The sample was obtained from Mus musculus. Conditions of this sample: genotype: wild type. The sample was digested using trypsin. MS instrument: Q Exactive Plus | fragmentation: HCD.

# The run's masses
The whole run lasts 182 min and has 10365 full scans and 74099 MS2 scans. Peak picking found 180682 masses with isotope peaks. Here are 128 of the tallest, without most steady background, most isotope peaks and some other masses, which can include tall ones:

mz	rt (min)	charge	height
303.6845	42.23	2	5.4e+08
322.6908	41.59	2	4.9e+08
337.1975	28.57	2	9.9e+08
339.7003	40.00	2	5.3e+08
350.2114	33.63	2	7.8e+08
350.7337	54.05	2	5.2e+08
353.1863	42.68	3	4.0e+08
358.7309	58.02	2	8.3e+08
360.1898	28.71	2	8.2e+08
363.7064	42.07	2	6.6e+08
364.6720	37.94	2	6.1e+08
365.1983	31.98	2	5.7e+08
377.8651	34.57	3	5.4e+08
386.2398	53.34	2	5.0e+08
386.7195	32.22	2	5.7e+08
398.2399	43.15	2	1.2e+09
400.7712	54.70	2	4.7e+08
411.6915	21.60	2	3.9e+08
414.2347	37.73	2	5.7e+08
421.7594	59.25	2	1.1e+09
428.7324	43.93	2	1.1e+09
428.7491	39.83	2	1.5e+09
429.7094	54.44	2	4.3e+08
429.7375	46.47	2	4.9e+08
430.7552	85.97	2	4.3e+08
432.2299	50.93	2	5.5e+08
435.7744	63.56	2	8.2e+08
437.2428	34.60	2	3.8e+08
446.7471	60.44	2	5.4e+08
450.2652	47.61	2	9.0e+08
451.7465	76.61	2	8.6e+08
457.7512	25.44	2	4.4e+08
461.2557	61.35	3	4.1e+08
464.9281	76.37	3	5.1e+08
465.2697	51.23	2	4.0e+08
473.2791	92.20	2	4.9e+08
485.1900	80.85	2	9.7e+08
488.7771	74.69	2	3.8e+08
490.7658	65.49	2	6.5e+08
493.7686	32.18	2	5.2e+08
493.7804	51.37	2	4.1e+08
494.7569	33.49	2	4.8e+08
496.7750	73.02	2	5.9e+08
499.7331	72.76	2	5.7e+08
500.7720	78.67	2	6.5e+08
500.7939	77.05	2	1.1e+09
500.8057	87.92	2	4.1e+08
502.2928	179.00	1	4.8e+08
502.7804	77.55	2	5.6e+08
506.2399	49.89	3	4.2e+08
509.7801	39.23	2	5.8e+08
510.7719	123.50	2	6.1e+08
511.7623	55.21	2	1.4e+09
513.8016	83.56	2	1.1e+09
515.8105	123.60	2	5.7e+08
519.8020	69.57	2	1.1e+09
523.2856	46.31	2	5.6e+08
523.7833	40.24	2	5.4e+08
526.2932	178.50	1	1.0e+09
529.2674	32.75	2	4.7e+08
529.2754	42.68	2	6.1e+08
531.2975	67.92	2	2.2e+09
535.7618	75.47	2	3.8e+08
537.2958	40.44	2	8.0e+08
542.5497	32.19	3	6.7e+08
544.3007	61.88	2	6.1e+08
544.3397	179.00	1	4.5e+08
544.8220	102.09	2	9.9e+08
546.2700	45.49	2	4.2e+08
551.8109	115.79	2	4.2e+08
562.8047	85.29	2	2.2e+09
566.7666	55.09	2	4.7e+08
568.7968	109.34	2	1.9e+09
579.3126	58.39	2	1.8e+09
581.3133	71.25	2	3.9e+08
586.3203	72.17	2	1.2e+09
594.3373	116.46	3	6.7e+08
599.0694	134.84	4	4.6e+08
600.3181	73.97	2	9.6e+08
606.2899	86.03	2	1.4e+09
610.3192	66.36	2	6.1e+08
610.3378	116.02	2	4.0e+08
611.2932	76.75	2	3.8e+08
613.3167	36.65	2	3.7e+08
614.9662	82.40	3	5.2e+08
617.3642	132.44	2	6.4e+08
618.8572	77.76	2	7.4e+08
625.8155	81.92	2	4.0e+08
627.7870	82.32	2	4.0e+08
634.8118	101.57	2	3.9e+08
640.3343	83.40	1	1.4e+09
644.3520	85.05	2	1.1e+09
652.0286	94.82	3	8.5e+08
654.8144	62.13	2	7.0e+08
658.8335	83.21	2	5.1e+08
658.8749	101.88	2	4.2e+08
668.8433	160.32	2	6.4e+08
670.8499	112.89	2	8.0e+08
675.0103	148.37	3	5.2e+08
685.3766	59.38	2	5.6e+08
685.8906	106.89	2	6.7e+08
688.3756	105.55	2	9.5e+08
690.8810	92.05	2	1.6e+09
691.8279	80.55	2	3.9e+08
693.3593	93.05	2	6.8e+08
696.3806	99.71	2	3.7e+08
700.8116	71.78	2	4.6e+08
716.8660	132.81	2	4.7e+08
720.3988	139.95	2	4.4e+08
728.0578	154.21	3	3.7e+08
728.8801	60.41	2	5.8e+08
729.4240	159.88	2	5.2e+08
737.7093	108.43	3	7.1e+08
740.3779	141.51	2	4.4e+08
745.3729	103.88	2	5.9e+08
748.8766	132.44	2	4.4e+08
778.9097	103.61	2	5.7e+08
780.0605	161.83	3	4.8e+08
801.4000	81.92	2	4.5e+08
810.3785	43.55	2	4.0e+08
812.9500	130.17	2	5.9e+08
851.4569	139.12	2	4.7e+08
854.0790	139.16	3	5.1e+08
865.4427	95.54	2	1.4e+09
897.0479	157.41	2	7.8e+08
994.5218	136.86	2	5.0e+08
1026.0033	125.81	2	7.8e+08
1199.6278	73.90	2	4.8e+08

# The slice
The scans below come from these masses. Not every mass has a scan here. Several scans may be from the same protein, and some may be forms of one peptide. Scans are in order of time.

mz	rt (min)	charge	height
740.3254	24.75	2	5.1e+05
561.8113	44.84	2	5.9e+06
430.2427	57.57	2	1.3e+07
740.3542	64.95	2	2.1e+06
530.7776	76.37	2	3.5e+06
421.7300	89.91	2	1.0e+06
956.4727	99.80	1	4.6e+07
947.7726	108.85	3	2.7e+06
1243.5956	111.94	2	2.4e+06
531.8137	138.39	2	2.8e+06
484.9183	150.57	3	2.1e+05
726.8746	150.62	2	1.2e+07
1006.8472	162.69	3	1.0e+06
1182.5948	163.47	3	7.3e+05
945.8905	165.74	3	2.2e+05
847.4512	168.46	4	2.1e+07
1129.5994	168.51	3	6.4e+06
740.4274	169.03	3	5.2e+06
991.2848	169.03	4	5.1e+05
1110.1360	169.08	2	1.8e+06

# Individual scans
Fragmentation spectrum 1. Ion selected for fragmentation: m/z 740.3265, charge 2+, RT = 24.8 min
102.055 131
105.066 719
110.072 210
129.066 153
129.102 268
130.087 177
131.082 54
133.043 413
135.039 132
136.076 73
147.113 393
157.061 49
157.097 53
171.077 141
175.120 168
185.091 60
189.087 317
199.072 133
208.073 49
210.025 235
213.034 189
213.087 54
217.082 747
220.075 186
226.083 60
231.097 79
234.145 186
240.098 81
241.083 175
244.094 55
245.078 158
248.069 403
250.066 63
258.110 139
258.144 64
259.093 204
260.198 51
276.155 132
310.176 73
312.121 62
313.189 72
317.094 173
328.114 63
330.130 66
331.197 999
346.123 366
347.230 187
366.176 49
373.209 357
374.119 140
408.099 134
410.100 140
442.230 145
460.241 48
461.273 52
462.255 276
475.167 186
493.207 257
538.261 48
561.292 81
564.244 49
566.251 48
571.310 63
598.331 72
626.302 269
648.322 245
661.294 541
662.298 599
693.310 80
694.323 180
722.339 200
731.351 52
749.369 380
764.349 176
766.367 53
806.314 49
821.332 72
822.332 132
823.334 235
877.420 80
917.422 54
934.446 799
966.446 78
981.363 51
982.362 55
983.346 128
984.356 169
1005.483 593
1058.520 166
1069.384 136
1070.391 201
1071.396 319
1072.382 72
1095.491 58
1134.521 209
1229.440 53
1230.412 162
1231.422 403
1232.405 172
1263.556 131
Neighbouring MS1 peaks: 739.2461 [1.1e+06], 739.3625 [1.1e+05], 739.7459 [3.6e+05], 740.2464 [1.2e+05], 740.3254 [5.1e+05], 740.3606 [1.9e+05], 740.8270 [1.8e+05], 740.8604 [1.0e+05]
Ions assigned:
y1 +K	147.11
y2 +S	234.15
y3 +P	331.20
y4 +E	460.24
y5 +T	561.29
y6 +S	648.32
y7 +T	749.37
y8 +Q	877.42
y9 +G	934.45
y10 +A	1005.48
y11 +E	1134.52
y12 +E	1263.56
b2 +TD	217.08
b3 +E	346.12
b4 +E	475.17
y1-H2O	129.10
y1-NH3	130.09
y3-H2O	313.19
y4-H2O	442.23
y7-H2O	731.35
y7-H2O 2+	366.18
y9-NH3	917.42
b2-H2O	199.07
b3-H2O	328.11
a2	189.09
int. EAG-H2O	240.10
int. EAG	258.11
int. EEA-H2O	312.12
int. EEA	330.13
int. DEE	374.12
Imm-E	102.06
Interpretation: TDEEAGQTSTEPSK, 99%
From: Protein zer-1 homolog (Zer1, Q80ZJ6)

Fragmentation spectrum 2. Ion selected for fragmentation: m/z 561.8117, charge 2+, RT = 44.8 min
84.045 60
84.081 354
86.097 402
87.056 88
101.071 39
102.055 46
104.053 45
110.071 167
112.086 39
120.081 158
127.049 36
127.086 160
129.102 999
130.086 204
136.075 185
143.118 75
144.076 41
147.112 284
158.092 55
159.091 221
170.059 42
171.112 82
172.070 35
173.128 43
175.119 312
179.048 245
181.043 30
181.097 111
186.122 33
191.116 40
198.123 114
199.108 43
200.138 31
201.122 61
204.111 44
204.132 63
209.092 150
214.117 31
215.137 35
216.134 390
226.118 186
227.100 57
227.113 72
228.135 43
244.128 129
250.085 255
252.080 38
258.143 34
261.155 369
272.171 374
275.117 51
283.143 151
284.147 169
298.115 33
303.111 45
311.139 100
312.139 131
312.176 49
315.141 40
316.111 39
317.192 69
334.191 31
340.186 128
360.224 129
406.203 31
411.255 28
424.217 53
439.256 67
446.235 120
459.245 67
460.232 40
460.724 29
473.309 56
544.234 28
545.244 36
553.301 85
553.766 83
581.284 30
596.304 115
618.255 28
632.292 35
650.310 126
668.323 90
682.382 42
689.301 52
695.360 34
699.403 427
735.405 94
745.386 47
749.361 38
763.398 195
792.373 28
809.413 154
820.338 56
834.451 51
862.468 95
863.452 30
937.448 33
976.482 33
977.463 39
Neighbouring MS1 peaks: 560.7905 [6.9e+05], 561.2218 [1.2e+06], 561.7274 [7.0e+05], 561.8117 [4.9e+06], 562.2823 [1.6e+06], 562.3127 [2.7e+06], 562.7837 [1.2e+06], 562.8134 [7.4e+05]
Ions assigned:
y1 +K	147.11
y2 +N	261.16
y3 +V	360.22
y4 +I	473.31
y6 +PE	699.40
b2 +[Gln->pyro-Glu]-QP	209.09
b4 +SK	424.22
b6 +PE	650.31
b7 +I	763.40
b8 +V	862.47
y1-H2O	129.10
y1-NH3	130.09
y2-NH3	244.13
y6-NH3	682.38
b4-H2O	406.20
b7-H2O	745.39
a1	84.05
a2	181.10
a7	735.41
precursor-NH3 2+	553.30
int. PEI	340.19
int. PEIV	439.26
Imm-K-NH3	84.08
Imm-L/I	86.10
Imm-N	87.06
Imm-Q	101.07
Imm-E	102.06
Interpretation: [Gln->pyro-Glu]-QPSKPEIVNK, 99%
From: CD166 antigen (Alcam, Q61490)

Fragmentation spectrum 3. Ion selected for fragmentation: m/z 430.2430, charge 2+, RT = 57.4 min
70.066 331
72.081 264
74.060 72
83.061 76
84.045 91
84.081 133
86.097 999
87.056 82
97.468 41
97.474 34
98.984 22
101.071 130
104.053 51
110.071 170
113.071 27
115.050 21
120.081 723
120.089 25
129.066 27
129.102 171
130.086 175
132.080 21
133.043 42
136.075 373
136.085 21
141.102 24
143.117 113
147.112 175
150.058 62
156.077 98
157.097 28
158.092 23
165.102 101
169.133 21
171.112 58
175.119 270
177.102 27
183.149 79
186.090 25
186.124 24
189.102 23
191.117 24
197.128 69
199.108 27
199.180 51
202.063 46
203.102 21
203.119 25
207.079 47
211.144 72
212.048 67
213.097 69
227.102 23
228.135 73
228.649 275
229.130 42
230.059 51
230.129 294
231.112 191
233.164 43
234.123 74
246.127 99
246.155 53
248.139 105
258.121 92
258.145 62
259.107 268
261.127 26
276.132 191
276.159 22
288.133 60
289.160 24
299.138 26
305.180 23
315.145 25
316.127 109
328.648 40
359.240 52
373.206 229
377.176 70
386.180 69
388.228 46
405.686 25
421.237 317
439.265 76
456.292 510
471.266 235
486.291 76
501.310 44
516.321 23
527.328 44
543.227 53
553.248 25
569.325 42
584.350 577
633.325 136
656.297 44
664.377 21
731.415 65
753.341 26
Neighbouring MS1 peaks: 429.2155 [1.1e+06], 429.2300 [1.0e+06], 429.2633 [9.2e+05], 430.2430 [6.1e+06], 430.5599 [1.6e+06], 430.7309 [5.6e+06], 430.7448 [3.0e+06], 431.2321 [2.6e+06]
Ions assigned:
y1 +R	175.12
y2 +A	246.16
y3 +L	359.24
y4 +P	456.29
y4 2+	228.65
y5 +A	527.33
y6 +G	584.35
y7 +F	731.42
b2 +QF	276.13
y1-NH3	158.09
y2-NH3	229.13
y4-NH3	439.27
b2-H2O	258.12
b2-NH3	259.11
b3-H2O	315.15
b3-NH3	316.13
b4-H2O	386.18
a1	101.07
a2	248.14
precursor-H2O 2+	421.24
int. GA	129.07
int. PL-CO	183.15
int. PL	211.14
Imm-P	70.07
Imm-Q-NH3	84.05
Imm-L/I	86.10
Imm-F	120.08
Interpretation: QFGAPLAR, 99%
From: Isobutyryl-CoA dehydrogenase, mitochondrial (Acad8, Q9D7B6)
Probable second peptide in the scan: GGIM[Oxidation]LPEK, charge 2, m/z 430.73; its peaks: b2 115.05, y1 147.11, b3 228.14, y3 373.21, y4 486.29, y5 633.33

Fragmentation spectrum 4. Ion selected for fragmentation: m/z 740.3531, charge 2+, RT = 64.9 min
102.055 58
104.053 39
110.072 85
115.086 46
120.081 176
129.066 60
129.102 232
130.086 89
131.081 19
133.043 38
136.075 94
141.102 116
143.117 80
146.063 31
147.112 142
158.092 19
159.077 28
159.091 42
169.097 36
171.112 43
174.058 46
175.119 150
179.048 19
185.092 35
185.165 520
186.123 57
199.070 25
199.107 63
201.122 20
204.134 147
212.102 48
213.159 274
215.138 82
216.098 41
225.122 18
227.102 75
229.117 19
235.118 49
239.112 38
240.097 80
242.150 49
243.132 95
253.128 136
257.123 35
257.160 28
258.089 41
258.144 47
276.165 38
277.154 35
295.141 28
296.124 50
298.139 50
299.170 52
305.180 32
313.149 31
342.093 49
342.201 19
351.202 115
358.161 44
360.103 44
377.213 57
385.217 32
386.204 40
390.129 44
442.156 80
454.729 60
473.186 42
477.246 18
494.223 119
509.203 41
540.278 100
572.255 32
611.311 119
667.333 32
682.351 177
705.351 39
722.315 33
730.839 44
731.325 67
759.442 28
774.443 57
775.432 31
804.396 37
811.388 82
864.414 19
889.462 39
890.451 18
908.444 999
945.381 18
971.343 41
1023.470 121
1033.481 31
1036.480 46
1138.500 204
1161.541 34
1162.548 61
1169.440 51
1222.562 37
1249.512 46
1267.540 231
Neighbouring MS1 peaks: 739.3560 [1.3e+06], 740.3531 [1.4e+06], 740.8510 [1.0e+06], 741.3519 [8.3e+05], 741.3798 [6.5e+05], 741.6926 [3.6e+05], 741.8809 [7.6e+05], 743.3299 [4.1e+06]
Ions assigned:
y1 +R	175.12
y2 +T	276.17
y3 +T	377.21
y4 +Y	540.28
y5 +A	611.31
y6 +A	682.35
y7 +E	811.39
y8 +P	908.44
y8 2+	454.73
y9 +D	1023.47
y10 +D	1138.50
y11 +E	1267.54
b2 +VL	213.16
b3 +E	342.20
b5 +DD	572.26
y1-NH3	158.09
a2	185.17
int. PE-CO	199.11
int. LE-CO	215.14
int. LE-H2O	225.12
int. PE	227.10
int. LE	243.13
int. PEA	298.14
int. EDD-H2O	342.09
int. LED	358.16
int. EDD	360.10
int. LEDD	473.19
Imm-E	102.06
Imm-Y	136.08
Interpretation: VLEDDPEAAYTTR, 99%
From: Ephrin type-A receptor 4 (Epha4, Q03137) (or a close relative)

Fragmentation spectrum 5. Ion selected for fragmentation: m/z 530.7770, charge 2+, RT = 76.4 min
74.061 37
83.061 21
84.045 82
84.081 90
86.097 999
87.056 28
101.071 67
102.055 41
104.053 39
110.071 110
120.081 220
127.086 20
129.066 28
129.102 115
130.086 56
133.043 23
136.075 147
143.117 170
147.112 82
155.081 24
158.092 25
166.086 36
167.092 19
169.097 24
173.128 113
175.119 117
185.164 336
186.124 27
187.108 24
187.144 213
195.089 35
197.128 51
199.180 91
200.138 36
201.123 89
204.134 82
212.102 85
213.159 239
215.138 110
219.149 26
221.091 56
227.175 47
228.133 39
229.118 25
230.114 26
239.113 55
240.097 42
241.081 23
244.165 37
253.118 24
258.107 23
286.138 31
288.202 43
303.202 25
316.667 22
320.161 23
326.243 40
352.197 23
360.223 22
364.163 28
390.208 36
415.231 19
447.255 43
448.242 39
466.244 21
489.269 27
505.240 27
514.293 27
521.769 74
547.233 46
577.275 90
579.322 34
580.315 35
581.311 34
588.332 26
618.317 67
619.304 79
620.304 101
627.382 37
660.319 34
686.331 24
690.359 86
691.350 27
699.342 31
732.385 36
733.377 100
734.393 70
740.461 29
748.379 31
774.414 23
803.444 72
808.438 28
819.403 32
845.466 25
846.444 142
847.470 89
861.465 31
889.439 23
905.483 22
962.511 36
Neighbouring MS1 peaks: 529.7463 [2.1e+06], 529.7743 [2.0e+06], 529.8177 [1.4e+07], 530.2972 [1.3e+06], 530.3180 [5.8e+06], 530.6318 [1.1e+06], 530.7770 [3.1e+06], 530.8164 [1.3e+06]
Ions assigned:
y1 +R	175.12
y2 +I	288.20
y4 +EC[Carbamidomethyl]	577.28
y5 +L	690.36
y6 +L	803.44
b2 +QE	258.11
y1-NH3	158.09
b2-H2O	240.10
b2-NH3	241.08
a1	101.07
a2	230.11
precursor-H2O 2+	521.77
Imm-E-H2O	84.05
Imm-L/I	86.10
Imm-E	102.06
Imm-C(cam)	133.04
Interpretation: QELLEC[Carbamidomethyl]IR, 99%
From: Branched-chain-amino-acid aminotransferase, mitochondrial (Bcat2, O35855)

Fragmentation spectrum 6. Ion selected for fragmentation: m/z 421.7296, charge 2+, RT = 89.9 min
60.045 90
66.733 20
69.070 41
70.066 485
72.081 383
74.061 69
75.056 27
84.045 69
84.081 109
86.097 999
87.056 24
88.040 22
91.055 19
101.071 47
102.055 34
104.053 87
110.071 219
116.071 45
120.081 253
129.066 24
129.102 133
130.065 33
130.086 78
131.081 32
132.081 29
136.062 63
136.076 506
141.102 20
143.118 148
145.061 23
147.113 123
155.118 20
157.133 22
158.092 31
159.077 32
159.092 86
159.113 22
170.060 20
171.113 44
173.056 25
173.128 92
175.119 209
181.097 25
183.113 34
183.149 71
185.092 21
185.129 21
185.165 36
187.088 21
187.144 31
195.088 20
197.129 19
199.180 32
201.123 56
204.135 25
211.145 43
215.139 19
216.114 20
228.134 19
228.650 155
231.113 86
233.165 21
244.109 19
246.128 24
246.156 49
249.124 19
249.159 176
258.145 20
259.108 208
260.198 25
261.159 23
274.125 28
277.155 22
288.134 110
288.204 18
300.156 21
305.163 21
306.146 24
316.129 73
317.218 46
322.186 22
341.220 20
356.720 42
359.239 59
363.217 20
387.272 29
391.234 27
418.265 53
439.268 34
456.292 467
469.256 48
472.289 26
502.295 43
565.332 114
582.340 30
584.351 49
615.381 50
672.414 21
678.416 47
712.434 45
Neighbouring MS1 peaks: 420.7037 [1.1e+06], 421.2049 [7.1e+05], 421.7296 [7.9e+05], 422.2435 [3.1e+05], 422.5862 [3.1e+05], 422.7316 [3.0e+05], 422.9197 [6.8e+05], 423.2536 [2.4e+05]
Relative to scan 3, the neutral mass is about 17.03 Da lighter. Shared peaks include that scan's y1, y2, y3, y4, y4 2+ and y6. Moved by the same mass: scan 3's b2 to 259.11.
Ions assigned:
y1 +R	175.12
y2 +A	246.16
y3 +L	359.24
y4 +P	456.29
y4 2+	228.65
y6 +GA	584.35
b2 +[Gln->pyro-Glu]-QF	259.11
b3 +G	316.13
y1-NH3	158.09
y4-NH3	439.27
a1	84.05
a2	231.11
a3	288.13
int. GA	129.07
int. LA-CO	157.13
int. PL-CO	183.15
int. LA	185.13
int. PL	211.15
Imm-P	70.07
Imm-L/I	86.10
Imm-Q	101.07
Imm-F	120.08
Interpretation: [Gln->pyro-Glu]-QFGAPLAR, 99%
From: Isobutyryl-CoA dehydrogenase, mitochondrial (Acad8, Q9D7B6)

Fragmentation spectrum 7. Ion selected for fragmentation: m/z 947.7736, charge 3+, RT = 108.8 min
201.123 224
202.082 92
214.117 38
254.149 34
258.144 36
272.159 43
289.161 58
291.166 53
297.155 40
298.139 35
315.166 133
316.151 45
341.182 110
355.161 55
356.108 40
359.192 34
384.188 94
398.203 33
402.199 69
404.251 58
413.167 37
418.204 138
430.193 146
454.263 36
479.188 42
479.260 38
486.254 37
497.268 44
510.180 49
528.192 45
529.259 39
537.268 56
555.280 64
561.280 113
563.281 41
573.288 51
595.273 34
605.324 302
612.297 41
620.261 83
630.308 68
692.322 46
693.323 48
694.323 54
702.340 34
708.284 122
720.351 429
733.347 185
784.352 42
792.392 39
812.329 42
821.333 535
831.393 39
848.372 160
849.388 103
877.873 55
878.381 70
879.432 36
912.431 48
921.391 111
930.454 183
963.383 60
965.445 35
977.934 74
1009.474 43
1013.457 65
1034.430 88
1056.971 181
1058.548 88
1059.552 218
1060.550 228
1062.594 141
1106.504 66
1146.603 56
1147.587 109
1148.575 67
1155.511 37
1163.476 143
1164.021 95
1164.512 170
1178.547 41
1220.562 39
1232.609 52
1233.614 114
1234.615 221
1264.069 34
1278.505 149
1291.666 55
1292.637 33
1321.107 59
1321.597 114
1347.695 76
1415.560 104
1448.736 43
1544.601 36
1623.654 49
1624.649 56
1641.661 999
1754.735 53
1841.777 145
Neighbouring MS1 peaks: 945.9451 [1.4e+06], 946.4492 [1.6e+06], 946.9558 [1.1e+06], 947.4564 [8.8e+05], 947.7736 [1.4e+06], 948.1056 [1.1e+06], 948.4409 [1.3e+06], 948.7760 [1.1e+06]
Ions assigned:
y2 +NR	289.16
y3 +E	418.20
y5 +SD	620.26
y6 +I	733.35
y7 +D	848.37
y9 +AD	1034.43
y10 +E	1163.48
y11 +D	1278.51
y12 +H	1415.56
y12 2+	708.28
y13 +E	1544.60
y14 +P	1641.66
y14 2+	821.33
y15 +I	1754.74
y15 2+	877.87
y16 +S	1841.78
y16 2+	921.39
y17 2+ +I	977.93
y18 2+ +A	1013.46
y19 2+ +S	1056.97
y20 2+ +V	1106.50
y21 2+ +N[Deamidated]	1164.02
y22 2+ +L	1220.56
y23 2+ +S	1264.07
y24 2+ +N	1321.11
b2 +TV	201.12
b3 +N	315.17
b4 +S	402.20
b6 +LN[Deamidated]	630.31
y14-H2O	1623.65
y14-NH3	1624.65
y14-H2O 2+	812.33
y21-NH3 2+	1155.51
b3-H2O	297.16
b3-NH3	298.14
b4-H2O	384.19
b5-H2O	497.27
b6-H2O	612.30
b16-NH3 2+	831.39
int. NS	202.08
int. VN	214.12
int. SAI-H2O	254.15
int. VSA	258.14
int. SAI	272.16
int. SLN[Deamidated]	316.15
int. SAIS	359.19
int. NSLN[Deamidated]	430.19
int. PEHD	479.19
y15 2+ isotope	878.38
Interpretation: TVNSLN[Deamidated]VSAISIPEHDEADDISDENR, 99%
From: CD166 antigen (Alcam, Q61490)

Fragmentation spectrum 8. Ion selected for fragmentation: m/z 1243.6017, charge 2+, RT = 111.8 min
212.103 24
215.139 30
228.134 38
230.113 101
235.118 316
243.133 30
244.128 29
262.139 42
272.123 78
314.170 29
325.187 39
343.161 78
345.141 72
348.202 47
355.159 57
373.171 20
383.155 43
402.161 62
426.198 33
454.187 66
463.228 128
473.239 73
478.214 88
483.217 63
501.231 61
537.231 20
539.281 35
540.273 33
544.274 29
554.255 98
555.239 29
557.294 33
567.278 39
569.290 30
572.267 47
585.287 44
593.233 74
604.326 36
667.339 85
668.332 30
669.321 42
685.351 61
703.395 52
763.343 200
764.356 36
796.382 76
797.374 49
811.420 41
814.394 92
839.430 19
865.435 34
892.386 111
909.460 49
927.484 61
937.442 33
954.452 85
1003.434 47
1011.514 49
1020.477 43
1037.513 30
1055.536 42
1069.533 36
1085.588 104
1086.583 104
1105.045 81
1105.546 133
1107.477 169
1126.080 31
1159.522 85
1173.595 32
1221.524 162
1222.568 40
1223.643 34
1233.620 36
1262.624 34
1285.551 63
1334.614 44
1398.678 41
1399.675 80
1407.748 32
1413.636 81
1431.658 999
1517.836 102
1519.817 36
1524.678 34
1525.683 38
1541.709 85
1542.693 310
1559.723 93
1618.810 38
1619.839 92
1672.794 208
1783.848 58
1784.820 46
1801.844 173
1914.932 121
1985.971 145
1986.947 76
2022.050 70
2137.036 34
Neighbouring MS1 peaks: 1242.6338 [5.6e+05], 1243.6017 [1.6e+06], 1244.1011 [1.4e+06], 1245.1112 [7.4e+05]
Ions assigned:
y2 +DK	262.14
y4 +SE	478.21
y5 +D	593.23
y7 +GL	763.34
y8 +E	892.39
y10 +SQ	1107.48
y11 +N	1221.52
y12 +L	1334.61
y13 +P	1431.66
y14 +Q	1559.72
y15 +I	1672.79
y16 +E	1801.84
y17 +L	1914.93
y18 +A	1985.97
b2 +TQ	230.11
b3 +D	345.14
b4 +G	402.16
b5 +V	501.23
b6 +A	572.27
b7 +L	685.35
b8 +E	814.39
b9 +I	927.48
b10 +Q	1055.54
y2-H2O	244.13
y3-H2O	373.17
y13-H2O	1413.64
y14-H2O	1541.71
y14-NH3	1542.69
y16-H2O	1783.85
y16-NH3	1784.82
b2-H2O	212.10
b5-H2O	483.22
b6-H2O	554.26
b6-NH3	555.24
b7-H2O	667.34
b7-NH3	668.33
b8-H2O	796.38
b8-NH3	797.37
b9-H2O	909.46
b10-H2O	1037.51
a5	473.24
a6	544.27
int. LE-CO	215.14
int. LN	228.13
int. LE	243.13
int. DGV	272.12
int. ALE	314.17
int. PLN	325.19
int. DGVA	343.16
int. PLNSQE	669.32
Interpretation: TQDGVALEIQPLNSQEGLDSEDK, 99%
From: Plasma membrane calcium-transporting ATPase 4 (Atp2b4, Q6Q477)

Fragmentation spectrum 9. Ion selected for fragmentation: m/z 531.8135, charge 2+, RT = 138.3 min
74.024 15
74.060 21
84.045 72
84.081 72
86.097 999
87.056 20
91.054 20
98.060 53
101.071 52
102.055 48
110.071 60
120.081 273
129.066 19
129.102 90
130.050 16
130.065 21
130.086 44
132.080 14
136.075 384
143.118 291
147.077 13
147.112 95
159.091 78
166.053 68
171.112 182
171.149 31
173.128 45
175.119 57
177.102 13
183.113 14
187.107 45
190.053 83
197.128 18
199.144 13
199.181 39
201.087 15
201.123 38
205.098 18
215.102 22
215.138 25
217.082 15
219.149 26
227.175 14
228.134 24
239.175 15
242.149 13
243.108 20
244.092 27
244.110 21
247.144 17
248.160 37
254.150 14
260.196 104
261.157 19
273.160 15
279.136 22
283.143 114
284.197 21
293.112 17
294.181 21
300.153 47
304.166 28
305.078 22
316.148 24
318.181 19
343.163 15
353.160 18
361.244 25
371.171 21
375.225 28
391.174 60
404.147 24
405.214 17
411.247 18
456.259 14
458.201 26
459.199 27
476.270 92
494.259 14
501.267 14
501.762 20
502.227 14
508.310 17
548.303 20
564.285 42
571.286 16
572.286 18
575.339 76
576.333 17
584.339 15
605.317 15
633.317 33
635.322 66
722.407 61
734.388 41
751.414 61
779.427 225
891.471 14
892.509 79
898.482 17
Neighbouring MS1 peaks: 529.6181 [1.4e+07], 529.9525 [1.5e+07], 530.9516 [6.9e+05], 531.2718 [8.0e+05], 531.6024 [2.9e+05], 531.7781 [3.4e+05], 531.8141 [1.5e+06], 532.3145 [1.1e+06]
Ions assigned:
y1 +K	147.11
y2 +L	260.20
y3 +D	375.23
y4 +T	476.27
y5 +V	575.34
y6 +F	722.41
y7 +G	779.43
y8 +L	892.51
b2 +GL	171.11
b3 +L	284.20
y1-H2O	129.10
y1-NH3	130.09
a2	143.12
int. VT-CO	173.13
int. GF-CO	177.10
int. VT-H2O	183.11
int. LL-CO	199.18
int. VT	201.12
int. GF	205.10
int. TD	217.08
int. FV-CO	219.15
int. LL	227.18
int. FV	247.14
int. GFV	304.17
int. VTD	316.15
int. LGF	318.18
int. GFVT	405.21
Imm-T	74.06
Imm-K-NH3	84.08
Imm-L/I	86.10
Imm-F	120.08
Interpretation: GLLGFVTDLK, 99%
From: Plasma membrane calcium-transporting ATPase 4 (Atp2b4, Q6Q477)

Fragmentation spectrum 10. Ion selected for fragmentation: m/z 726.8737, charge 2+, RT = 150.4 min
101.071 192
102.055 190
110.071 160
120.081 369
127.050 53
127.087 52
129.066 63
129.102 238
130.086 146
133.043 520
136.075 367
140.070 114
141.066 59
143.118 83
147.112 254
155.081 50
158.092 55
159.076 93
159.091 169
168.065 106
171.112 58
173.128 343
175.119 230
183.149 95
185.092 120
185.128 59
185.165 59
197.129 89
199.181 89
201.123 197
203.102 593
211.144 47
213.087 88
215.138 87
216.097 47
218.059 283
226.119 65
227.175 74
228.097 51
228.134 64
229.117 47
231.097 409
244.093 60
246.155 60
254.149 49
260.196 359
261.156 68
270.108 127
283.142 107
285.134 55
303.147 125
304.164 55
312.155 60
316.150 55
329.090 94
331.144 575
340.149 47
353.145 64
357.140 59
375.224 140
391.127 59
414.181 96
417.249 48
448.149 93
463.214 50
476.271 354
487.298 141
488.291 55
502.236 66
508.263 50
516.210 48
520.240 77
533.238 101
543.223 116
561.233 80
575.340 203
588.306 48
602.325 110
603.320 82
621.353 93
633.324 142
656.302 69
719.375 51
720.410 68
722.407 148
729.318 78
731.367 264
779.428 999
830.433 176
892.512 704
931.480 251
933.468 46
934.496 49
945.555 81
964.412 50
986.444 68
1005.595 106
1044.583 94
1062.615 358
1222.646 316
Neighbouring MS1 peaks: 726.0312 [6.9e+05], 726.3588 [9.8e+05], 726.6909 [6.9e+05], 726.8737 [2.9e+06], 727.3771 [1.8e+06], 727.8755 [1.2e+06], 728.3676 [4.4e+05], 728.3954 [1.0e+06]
Compared with scan 9, this peptide measures about 390.12 Da heavier. Shared peaks include that scan's y1, y2, y3, y4, y5, y6, y7 and y8. Shifted by that mass: that scan's b2 to 561.23 (b5 here).
Ions assigned:
y1 +K	147.11
y2 +L	260.20
y3 +D	375.22
y4 +T	476.27
y5 +V	575.34
y6 +F	722.41
y7 +G	779.43
y8 +L	892.51
y9 +L	1005.60
y10 +G	1062.62
y11 +C[Carbamidomethyl]	1222.65
b2 +TE	231.10
b3 +C[Carbamidomethyl]	391.13
b4 +G	448.15
b5 +L	561.23
y1-H2O	129.10
y1-NH3	130.09
y11-NH3 2+	603.32
b2-H2O	213.09
b5-H2O	543.22
b6-H2O	656.30
a2	203.10
a5	533.24
int. GL-CO	143.12
int. GL	171.11
int. VT-CO	173.13
int. LL-CO	199.18
int. VT	201.12
int. C[Carbamidomethyl]G	218.06
int. LL	227.18
int. DL	229.12
int. GFV	304.16
int. VTD	316.15
int. C[Carbamidomethyl]GL	331.14
int. LGFV	417.25
int. FVTD	463.21
Imm-E	102.06
Imm-F	120.08
Imm-C(cam)	133.04
Interpretation: TEC[Carbamidomethyl]GLLGFVTDLK, 99%
From: Plasma membrane calcium-transporting ATPase 4 (Atp2b4, Q6Q477)

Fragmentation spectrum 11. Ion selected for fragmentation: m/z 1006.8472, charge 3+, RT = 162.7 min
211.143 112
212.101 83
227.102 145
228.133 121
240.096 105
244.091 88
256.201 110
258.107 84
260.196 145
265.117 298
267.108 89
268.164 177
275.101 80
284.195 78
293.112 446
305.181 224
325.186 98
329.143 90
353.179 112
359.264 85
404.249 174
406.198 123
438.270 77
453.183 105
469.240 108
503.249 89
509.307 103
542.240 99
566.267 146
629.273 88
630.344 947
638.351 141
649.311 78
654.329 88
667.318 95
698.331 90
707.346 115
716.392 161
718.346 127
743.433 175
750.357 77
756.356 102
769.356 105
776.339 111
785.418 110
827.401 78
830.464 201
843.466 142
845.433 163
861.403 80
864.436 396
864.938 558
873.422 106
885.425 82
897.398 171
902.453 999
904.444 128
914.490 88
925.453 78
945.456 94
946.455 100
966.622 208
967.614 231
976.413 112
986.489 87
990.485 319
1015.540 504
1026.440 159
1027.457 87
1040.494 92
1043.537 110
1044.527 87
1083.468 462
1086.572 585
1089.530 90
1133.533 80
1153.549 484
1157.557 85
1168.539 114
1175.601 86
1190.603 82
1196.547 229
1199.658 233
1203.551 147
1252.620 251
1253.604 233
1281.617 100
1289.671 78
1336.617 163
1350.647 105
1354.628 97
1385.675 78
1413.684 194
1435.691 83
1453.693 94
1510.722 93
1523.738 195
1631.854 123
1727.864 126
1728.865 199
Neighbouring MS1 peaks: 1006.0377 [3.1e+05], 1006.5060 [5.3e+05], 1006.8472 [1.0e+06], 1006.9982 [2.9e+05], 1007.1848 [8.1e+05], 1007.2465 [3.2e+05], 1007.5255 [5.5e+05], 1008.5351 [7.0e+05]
Ions assigned: -
Interpretation: none found

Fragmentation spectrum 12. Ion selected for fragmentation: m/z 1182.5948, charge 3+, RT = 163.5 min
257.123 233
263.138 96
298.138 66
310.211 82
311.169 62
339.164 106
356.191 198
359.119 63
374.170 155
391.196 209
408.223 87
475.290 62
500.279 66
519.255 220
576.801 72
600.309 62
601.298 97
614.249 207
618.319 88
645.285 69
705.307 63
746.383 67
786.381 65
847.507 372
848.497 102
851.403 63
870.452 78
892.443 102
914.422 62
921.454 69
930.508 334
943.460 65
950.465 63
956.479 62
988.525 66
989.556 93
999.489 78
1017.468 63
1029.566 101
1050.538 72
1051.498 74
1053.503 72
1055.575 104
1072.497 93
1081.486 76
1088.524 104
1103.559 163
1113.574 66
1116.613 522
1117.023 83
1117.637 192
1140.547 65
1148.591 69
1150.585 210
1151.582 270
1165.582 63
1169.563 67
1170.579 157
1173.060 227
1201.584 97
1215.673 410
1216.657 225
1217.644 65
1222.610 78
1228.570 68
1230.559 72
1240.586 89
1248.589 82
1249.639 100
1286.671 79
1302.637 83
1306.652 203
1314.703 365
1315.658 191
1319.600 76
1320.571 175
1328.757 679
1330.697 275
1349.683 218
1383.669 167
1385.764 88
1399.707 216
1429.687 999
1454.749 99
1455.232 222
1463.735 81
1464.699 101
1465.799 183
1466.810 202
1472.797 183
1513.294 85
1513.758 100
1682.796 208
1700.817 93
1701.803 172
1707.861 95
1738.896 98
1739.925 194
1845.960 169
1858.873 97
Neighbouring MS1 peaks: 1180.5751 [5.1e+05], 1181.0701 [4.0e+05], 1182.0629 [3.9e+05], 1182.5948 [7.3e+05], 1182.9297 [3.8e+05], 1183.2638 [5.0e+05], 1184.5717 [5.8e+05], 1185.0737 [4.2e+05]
Ions assigned:
y8	930.51
y9 +V	1029.57
y10 +S	1116.61
y11 +V	1215.67
y13 +AV	1385.76
y14 +S	1472.80
y17 +PEF	1845.96
b7	705.31
b10 +PNT	1017.47
b12 +AL	1201.58
b12 2+	601.30
b14 +LD	1429.69
b17 +PSS	1700.82
y20-NH3 2+	1050.54
b17-H2O	1682.80
b21-NH3 2+	1072.50
int. PEF	374.17
int. PSSPEF	645.29
Interpretation: TGSESSRPNTALLDPSSPEFSAVVSVGDWLQAIK, 90%
From: Ephrin type-A receptor 4 (Epha4, Q03137)

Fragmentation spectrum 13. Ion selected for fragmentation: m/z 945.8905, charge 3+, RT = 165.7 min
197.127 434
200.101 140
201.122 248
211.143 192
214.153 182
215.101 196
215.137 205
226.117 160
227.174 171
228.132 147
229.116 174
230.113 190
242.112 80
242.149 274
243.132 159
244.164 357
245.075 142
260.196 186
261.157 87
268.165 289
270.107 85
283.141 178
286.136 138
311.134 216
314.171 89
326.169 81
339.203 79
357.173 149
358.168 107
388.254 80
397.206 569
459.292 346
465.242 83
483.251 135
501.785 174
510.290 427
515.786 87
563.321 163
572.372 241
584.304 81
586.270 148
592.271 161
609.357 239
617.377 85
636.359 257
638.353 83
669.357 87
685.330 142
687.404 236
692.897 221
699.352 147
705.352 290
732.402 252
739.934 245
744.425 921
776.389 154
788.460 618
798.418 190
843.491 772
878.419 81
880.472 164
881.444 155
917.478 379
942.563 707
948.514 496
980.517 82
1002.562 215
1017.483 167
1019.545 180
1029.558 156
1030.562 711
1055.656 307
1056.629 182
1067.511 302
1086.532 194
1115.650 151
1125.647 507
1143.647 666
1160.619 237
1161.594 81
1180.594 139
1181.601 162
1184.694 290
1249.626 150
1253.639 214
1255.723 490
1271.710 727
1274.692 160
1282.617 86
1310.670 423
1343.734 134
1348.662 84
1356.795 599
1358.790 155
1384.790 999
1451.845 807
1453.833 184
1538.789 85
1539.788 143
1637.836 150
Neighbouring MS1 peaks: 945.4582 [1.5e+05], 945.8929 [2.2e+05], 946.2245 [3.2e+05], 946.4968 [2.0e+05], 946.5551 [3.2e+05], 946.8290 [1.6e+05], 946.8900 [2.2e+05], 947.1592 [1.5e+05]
Ions assigned:
y2 +IK	260.20
y3 +Q	388.25
y4 +A	459.29
y5 +I	572.37
y6 +D	687.40
y7 +G	744.43
y8 +V	843.49
y9 +V	942.56
y10 +I	1055.66
y11 +E	1184.69
y12 +A	1255.72
y14 +PV	1451.85
b5	617.38
b6 +N[Deamidated]	732.40
b8 +GQ	917.48
b9 +L	1030.56
b9 2+	515.79
b10 +I	1143.65
b11 +Q	1271.71
b11 2+	636.36
b12 +L	1384.79
b12 2+	692.90
b10-H2O	1125.65
b10-H2O 2+	563.32
a10	1115.65
a12	1356.80
int. PV	197.13
int. AQ	200.10
int. SI	201.12
int. LP	211.14
int. QL-CO	214.15
int. EI-CO	215.14
int. II	227.17
int. DI	229.12
int. QL	242.15
int. EI	243.13
int. PVA	268.17
int. GDI	286.14
int. AEI	314.17
int. QLP	339.20
int. GDIA	357.17
int. PVAE	397.21
int. PVAEI	510.29
int. PVAEIV	609.36
Interpretation: FSIIRN[Deamidated]GQLIQLPVAEIVVGDIAQIK, 90%
From: Plasma membrane calcium-transporting ATPase 4 (Atp2b4, Q6Q477)

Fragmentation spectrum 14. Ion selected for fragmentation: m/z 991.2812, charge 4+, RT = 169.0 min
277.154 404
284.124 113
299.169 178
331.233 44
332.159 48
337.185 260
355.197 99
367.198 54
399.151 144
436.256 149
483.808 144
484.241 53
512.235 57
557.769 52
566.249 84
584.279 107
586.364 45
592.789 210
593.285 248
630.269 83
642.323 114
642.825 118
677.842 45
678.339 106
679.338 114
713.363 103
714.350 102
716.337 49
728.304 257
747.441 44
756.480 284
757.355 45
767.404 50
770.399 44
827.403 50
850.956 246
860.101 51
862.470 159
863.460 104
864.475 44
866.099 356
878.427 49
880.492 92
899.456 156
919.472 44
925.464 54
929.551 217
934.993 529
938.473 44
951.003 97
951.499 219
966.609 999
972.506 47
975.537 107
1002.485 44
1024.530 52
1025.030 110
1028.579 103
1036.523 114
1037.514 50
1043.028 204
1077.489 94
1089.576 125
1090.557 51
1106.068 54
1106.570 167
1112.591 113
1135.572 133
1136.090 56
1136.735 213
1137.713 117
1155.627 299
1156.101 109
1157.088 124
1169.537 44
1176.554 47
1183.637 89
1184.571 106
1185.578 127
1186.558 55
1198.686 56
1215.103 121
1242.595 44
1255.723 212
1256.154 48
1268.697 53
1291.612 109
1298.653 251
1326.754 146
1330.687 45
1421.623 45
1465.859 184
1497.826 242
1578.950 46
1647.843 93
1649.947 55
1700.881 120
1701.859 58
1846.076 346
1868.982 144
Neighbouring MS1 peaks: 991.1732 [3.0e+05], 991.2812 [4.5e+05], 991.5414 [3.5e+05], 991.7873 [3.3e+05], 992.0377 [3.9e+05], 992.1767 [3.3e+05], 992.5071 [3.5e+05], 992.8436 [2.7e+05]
Ions assigned:
y5	586.36
y7 +GL	756.48
y9 +PI	966.61
y9 2+	483.81
y11 +GL	1136.74
y14 +SNQ	1465.86
y15 +L	1578.95
y16 +A	1649.95
y18 +PV	1846.08
b6	630.27
b10	1077.49
b11 +V	1176.55
Interpretation: SAQDDIFTQAVN[Deamidated]MAGLPAVSVPVALSNQGLPIGLQLIGR, 60%; alternatively SAQDDIFTQAVNMAGLPAVSVPVALSNQGLPIGLQLIGR with an M+1 precursor, 25%
The extra dalton could be deamidation or an isotope peak.
From: Glutamyl-tRNA(Gln) amidotransferase subunit A, mitochondrial (Qrsl1, Q9CZN8)

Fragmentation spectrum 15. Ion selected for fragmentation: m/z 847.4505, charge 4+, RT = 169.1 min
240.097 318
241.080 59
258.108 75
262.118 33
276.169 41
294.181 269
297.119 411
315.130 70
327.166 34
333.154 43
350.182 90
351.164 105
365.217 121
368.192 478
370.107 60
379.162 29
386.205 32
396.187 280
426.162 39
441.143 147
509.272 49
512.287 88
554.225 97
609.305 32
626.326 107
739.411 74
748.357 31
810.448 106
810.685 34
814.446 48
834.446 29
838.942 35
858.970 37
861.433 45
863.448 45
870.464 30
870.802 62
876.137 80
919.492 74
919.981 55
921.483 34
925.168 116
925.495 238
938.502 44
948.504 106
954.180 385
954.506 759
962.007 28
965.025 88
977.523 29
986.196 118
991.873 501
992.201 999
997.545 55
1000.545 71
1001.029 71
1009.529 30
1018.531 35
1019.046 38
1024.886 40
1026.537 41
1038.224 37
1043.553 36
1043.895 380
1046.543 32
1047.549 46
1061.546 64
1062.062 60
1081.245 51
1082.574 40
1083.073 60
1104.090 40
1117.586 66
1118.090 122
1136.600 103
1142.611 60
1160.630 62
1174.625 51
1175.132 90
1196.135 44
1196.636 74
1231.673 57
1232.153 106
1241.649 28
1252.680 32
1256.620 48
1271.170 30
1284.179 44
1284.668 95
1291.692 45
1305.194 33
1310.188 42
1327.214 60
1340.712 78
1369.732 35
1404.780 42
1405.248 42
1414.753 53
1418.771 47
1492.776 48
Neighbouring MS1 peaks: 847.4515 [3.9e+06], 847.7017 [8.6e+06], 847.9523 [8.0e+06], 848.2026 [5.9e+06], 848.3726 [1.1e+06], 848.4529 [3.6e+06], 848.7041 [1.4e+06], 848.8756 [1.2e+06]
Ions assigned:
y2 +FK	294.18
y3 +A	365.22
y4 +F	512.29
y5 +N	626.33
y6 +L	739.41
y7 +A	810.45
y8 +Q	938.50
y10 +PT	1136.60
y16 2+	965.03
y17 2+ +A	1000.55
y20 2+ +GNL	1142.61
y22 3+ +WR	876.14
y23 3+ +F	925.17
y24 3+ +S	954.18
y25 3+ +L	991.87
y26 3+ +V	1024.89
y27 3+ +G	1043.90
b2 +EQ	258.11
b3 +G	315.13
b20 2+	1174.63
y2-H2O	276.17
y5-NH3	609.31
y8-NH3	921.48
y22-NH3 2+	1305.19
b2-H2O	240.10
b2-NH3	241.08
b3-H2O	297.12
b4-H2O	396.19
b5-H2O	509.27
b11-H2O	1256.62
b17-H2O 2+	962.01
b18-H2O 2+	1043.55
b19-NH3 2+	1117.59
int. NF	262.12
int. PTQ	327.17
int. NFA	333.15
y23 3+ isotope	925.50
y25 3+ isotope	992.20
b19-NH3 2+ isotope	1118.09
b20 2+ isotope	1175.13
Interpretation: EQGVLSFWRGNLANVIRYFPTQALNFAFK, 99%
From: ADP/ATP translocase 2 (Slc25a5, P51881)

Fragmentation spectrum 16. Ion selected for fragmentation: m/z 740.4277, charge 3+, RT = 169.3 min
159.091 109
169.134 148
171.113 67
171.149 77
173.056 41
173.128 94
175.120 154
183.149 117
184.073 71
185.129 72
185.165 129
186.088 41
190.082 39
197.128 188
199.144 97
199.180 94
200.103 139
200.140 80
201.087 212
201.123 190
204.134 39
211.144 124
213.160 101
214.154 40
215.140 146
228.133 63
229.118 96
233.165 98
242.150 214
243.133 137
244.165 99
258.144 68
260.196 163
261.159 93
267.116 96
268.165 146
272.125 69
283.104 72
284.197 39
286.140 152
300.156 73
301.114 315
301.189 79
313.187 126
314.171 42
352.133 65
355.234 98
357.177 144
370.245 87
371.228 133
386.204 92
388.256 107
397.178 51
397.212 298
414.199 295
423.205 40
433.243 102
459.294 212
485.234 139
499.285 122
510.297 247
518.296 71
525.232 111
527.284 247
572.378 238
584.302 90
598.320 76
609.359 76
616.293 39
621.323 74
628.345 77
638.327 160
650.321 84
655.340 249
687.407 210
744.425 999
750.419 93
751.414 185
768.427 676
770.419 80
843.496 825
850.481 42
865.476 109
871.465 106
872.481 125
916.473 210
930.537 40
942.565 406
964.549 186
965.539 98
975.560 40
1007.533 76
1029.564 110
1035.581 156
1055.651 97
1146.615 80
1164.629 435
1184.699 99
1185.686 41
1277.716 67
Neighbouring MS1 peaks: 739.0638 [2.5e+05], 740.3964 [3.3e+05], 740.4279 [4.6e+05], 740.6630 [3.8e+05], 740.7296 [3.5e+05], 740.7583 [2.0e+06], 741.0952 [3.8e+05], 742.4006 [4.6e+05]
Relative to scan 13, the neutral mass is about 616.39 Da lighter. The peaks in common include that scan's y4, y5, y6, y7, y8, y9, y10 and y11.
Ions assigned:
y2 +IK	260.20
y3 +Q	388.26
y4 +A	459.29
y5 +I	572.38
y6 +D	687.41
y7 +G	744.43
y8 +V	843.50
y9 +V	942.57
y10 +I	1055.65
y11 +E	1184.70
b2 +N[Deamidated]G	173.06
b3 +Q	301.11
b4 +L	414.20
b5 +I	527.28
b6 +Q	655.34
b7 +L	768.43
b8 +P	865.48
b9 +V	964.55
b10 +A	1035.58
b11 +E	1164.63
b12 +I	1277.72
y3-H2O	370.25
y3-NH3	371.23
b3-H2O	283.10
b4-NH3	397.18
b7-H2O	750.42
b11-H2O	1146.62
a4	386.20
a5	499.29
int. PV-CO	169.13
int. VA	171.11
int. VV-CO	171.15
int. LP-CO	183.15
int. IA	185.13
int. IV-CO	185.17
int. GQ	186.09
int. PV	197.13
int. VV	199.14
int. AQ	200.10
int. AE	201.09
int. DI-CO	201.12
int. LP	211.14
int. IV	213.16
int. QL-CO	214.15
int. EI-CO	215.14
int. DI	229.12
int. QL	242.15
int. EI	243.13
int. PVA	268.17
int. VGD	272.13
int. GDI	286.14
int. VAE	300.16
int. IAQ	313.19
int. AEI	314.17
int. QLI	355.23
int. GDIA	357.18
int. PVAE	397.21
int. PVAEI	510.30
int. PVAEIV	609.36
Interpretation: N[Deamidated]GQLIQLPVAEIVVGDIAQIK, 98%
From: Plasma membrane calcium-transporting ATPase 4 (Atp2b4, Q6Q477)

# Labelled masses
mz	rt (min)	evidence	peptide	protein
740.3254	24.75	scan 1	TDEEAGQTSTEPSK	Zer1
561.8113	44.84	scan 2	[Gln->pyro-Glu]-QPSKPEIVNK	Alcam
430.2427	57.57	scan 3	QFGAPLAR	Acad8
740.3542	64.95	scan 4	VLEDDPEAAYTTR	Epha4 (or a close relative)
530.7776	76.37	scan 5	QELLEC[Carbamidomethyl]IR	Bcat2
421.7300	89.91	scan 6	[Gln->pyro-Glu]-QFGAPLAR	Acad8
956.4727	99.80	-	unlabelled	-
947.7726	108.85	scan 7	TVNSLN[Deamidated]VSAISIPEHDEADDISDENR	Alcam
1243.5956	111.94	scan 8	TQDGVALEIQPLNSQEGLDSEDK	Atp2b4
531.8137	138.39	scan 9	GLLGFVTDLK	Atp2b4
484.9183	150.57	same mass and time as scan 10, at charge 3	TEC[Carbamidomethyl]GLLGFVTDLK	Atp2b4
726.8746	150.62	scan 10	TEC[Carbamidomethyl]GLLGFVTDLK	Atp2b4
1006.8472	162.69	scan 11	unlabelled	-
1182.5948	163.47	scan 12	TGSESSRPNTALLDPSSPEFSAVVSVGDWLQAIK	Epha4
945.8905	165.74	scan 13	FSIIRN[Deamidated]GQLIQLPVAEIVVGDIAQIK	Atp2b4
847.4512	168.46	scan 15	EQGVLSFWRGNLANVIRYFPTQALNFAFK	Slc25a5
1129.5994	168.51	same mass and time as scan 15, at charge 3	EQGVLSFWRGNLANVIRYFPTQALNFAFK	Slc25a5
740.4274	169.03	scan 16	N[Deamidated]GQLIQLPVAEIVVGDIAQIK	Atp2b4
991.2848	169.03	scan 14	SAQDDIFTQAVN[Deamidated]MAGLPAVSVPVALSNQGLPIGLQLIGR (uncertain)	Qrsl1
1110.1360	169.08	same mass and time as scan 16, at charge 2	N[Deamidated]GQLIQLPVAEIVVGDIAQIK	Atp2b4

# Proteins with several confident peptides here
- Scans 2 and 7: 2 peptides of CD166 antigen (Alcam, Q61490). These scans cover residues 133-142 and 494-519 of its 583 residues.
- Scans 4 and 12: 2 peptides of Ephrin type-A receptor 4 (Epha4, Q03137). These scans cover residues 770-782 and 891-924 of its 986 residues. 1 of the peptides could also come from a close relative.
- Scans 8, 9, 10, 13 and 16: 5 peptides of Plasma membrane calcium-transporting ATPase 4 (Atp2b4, Q6Q477). These scans cover residues 190-215, 316-338 and 536-548 of its 1205 residues.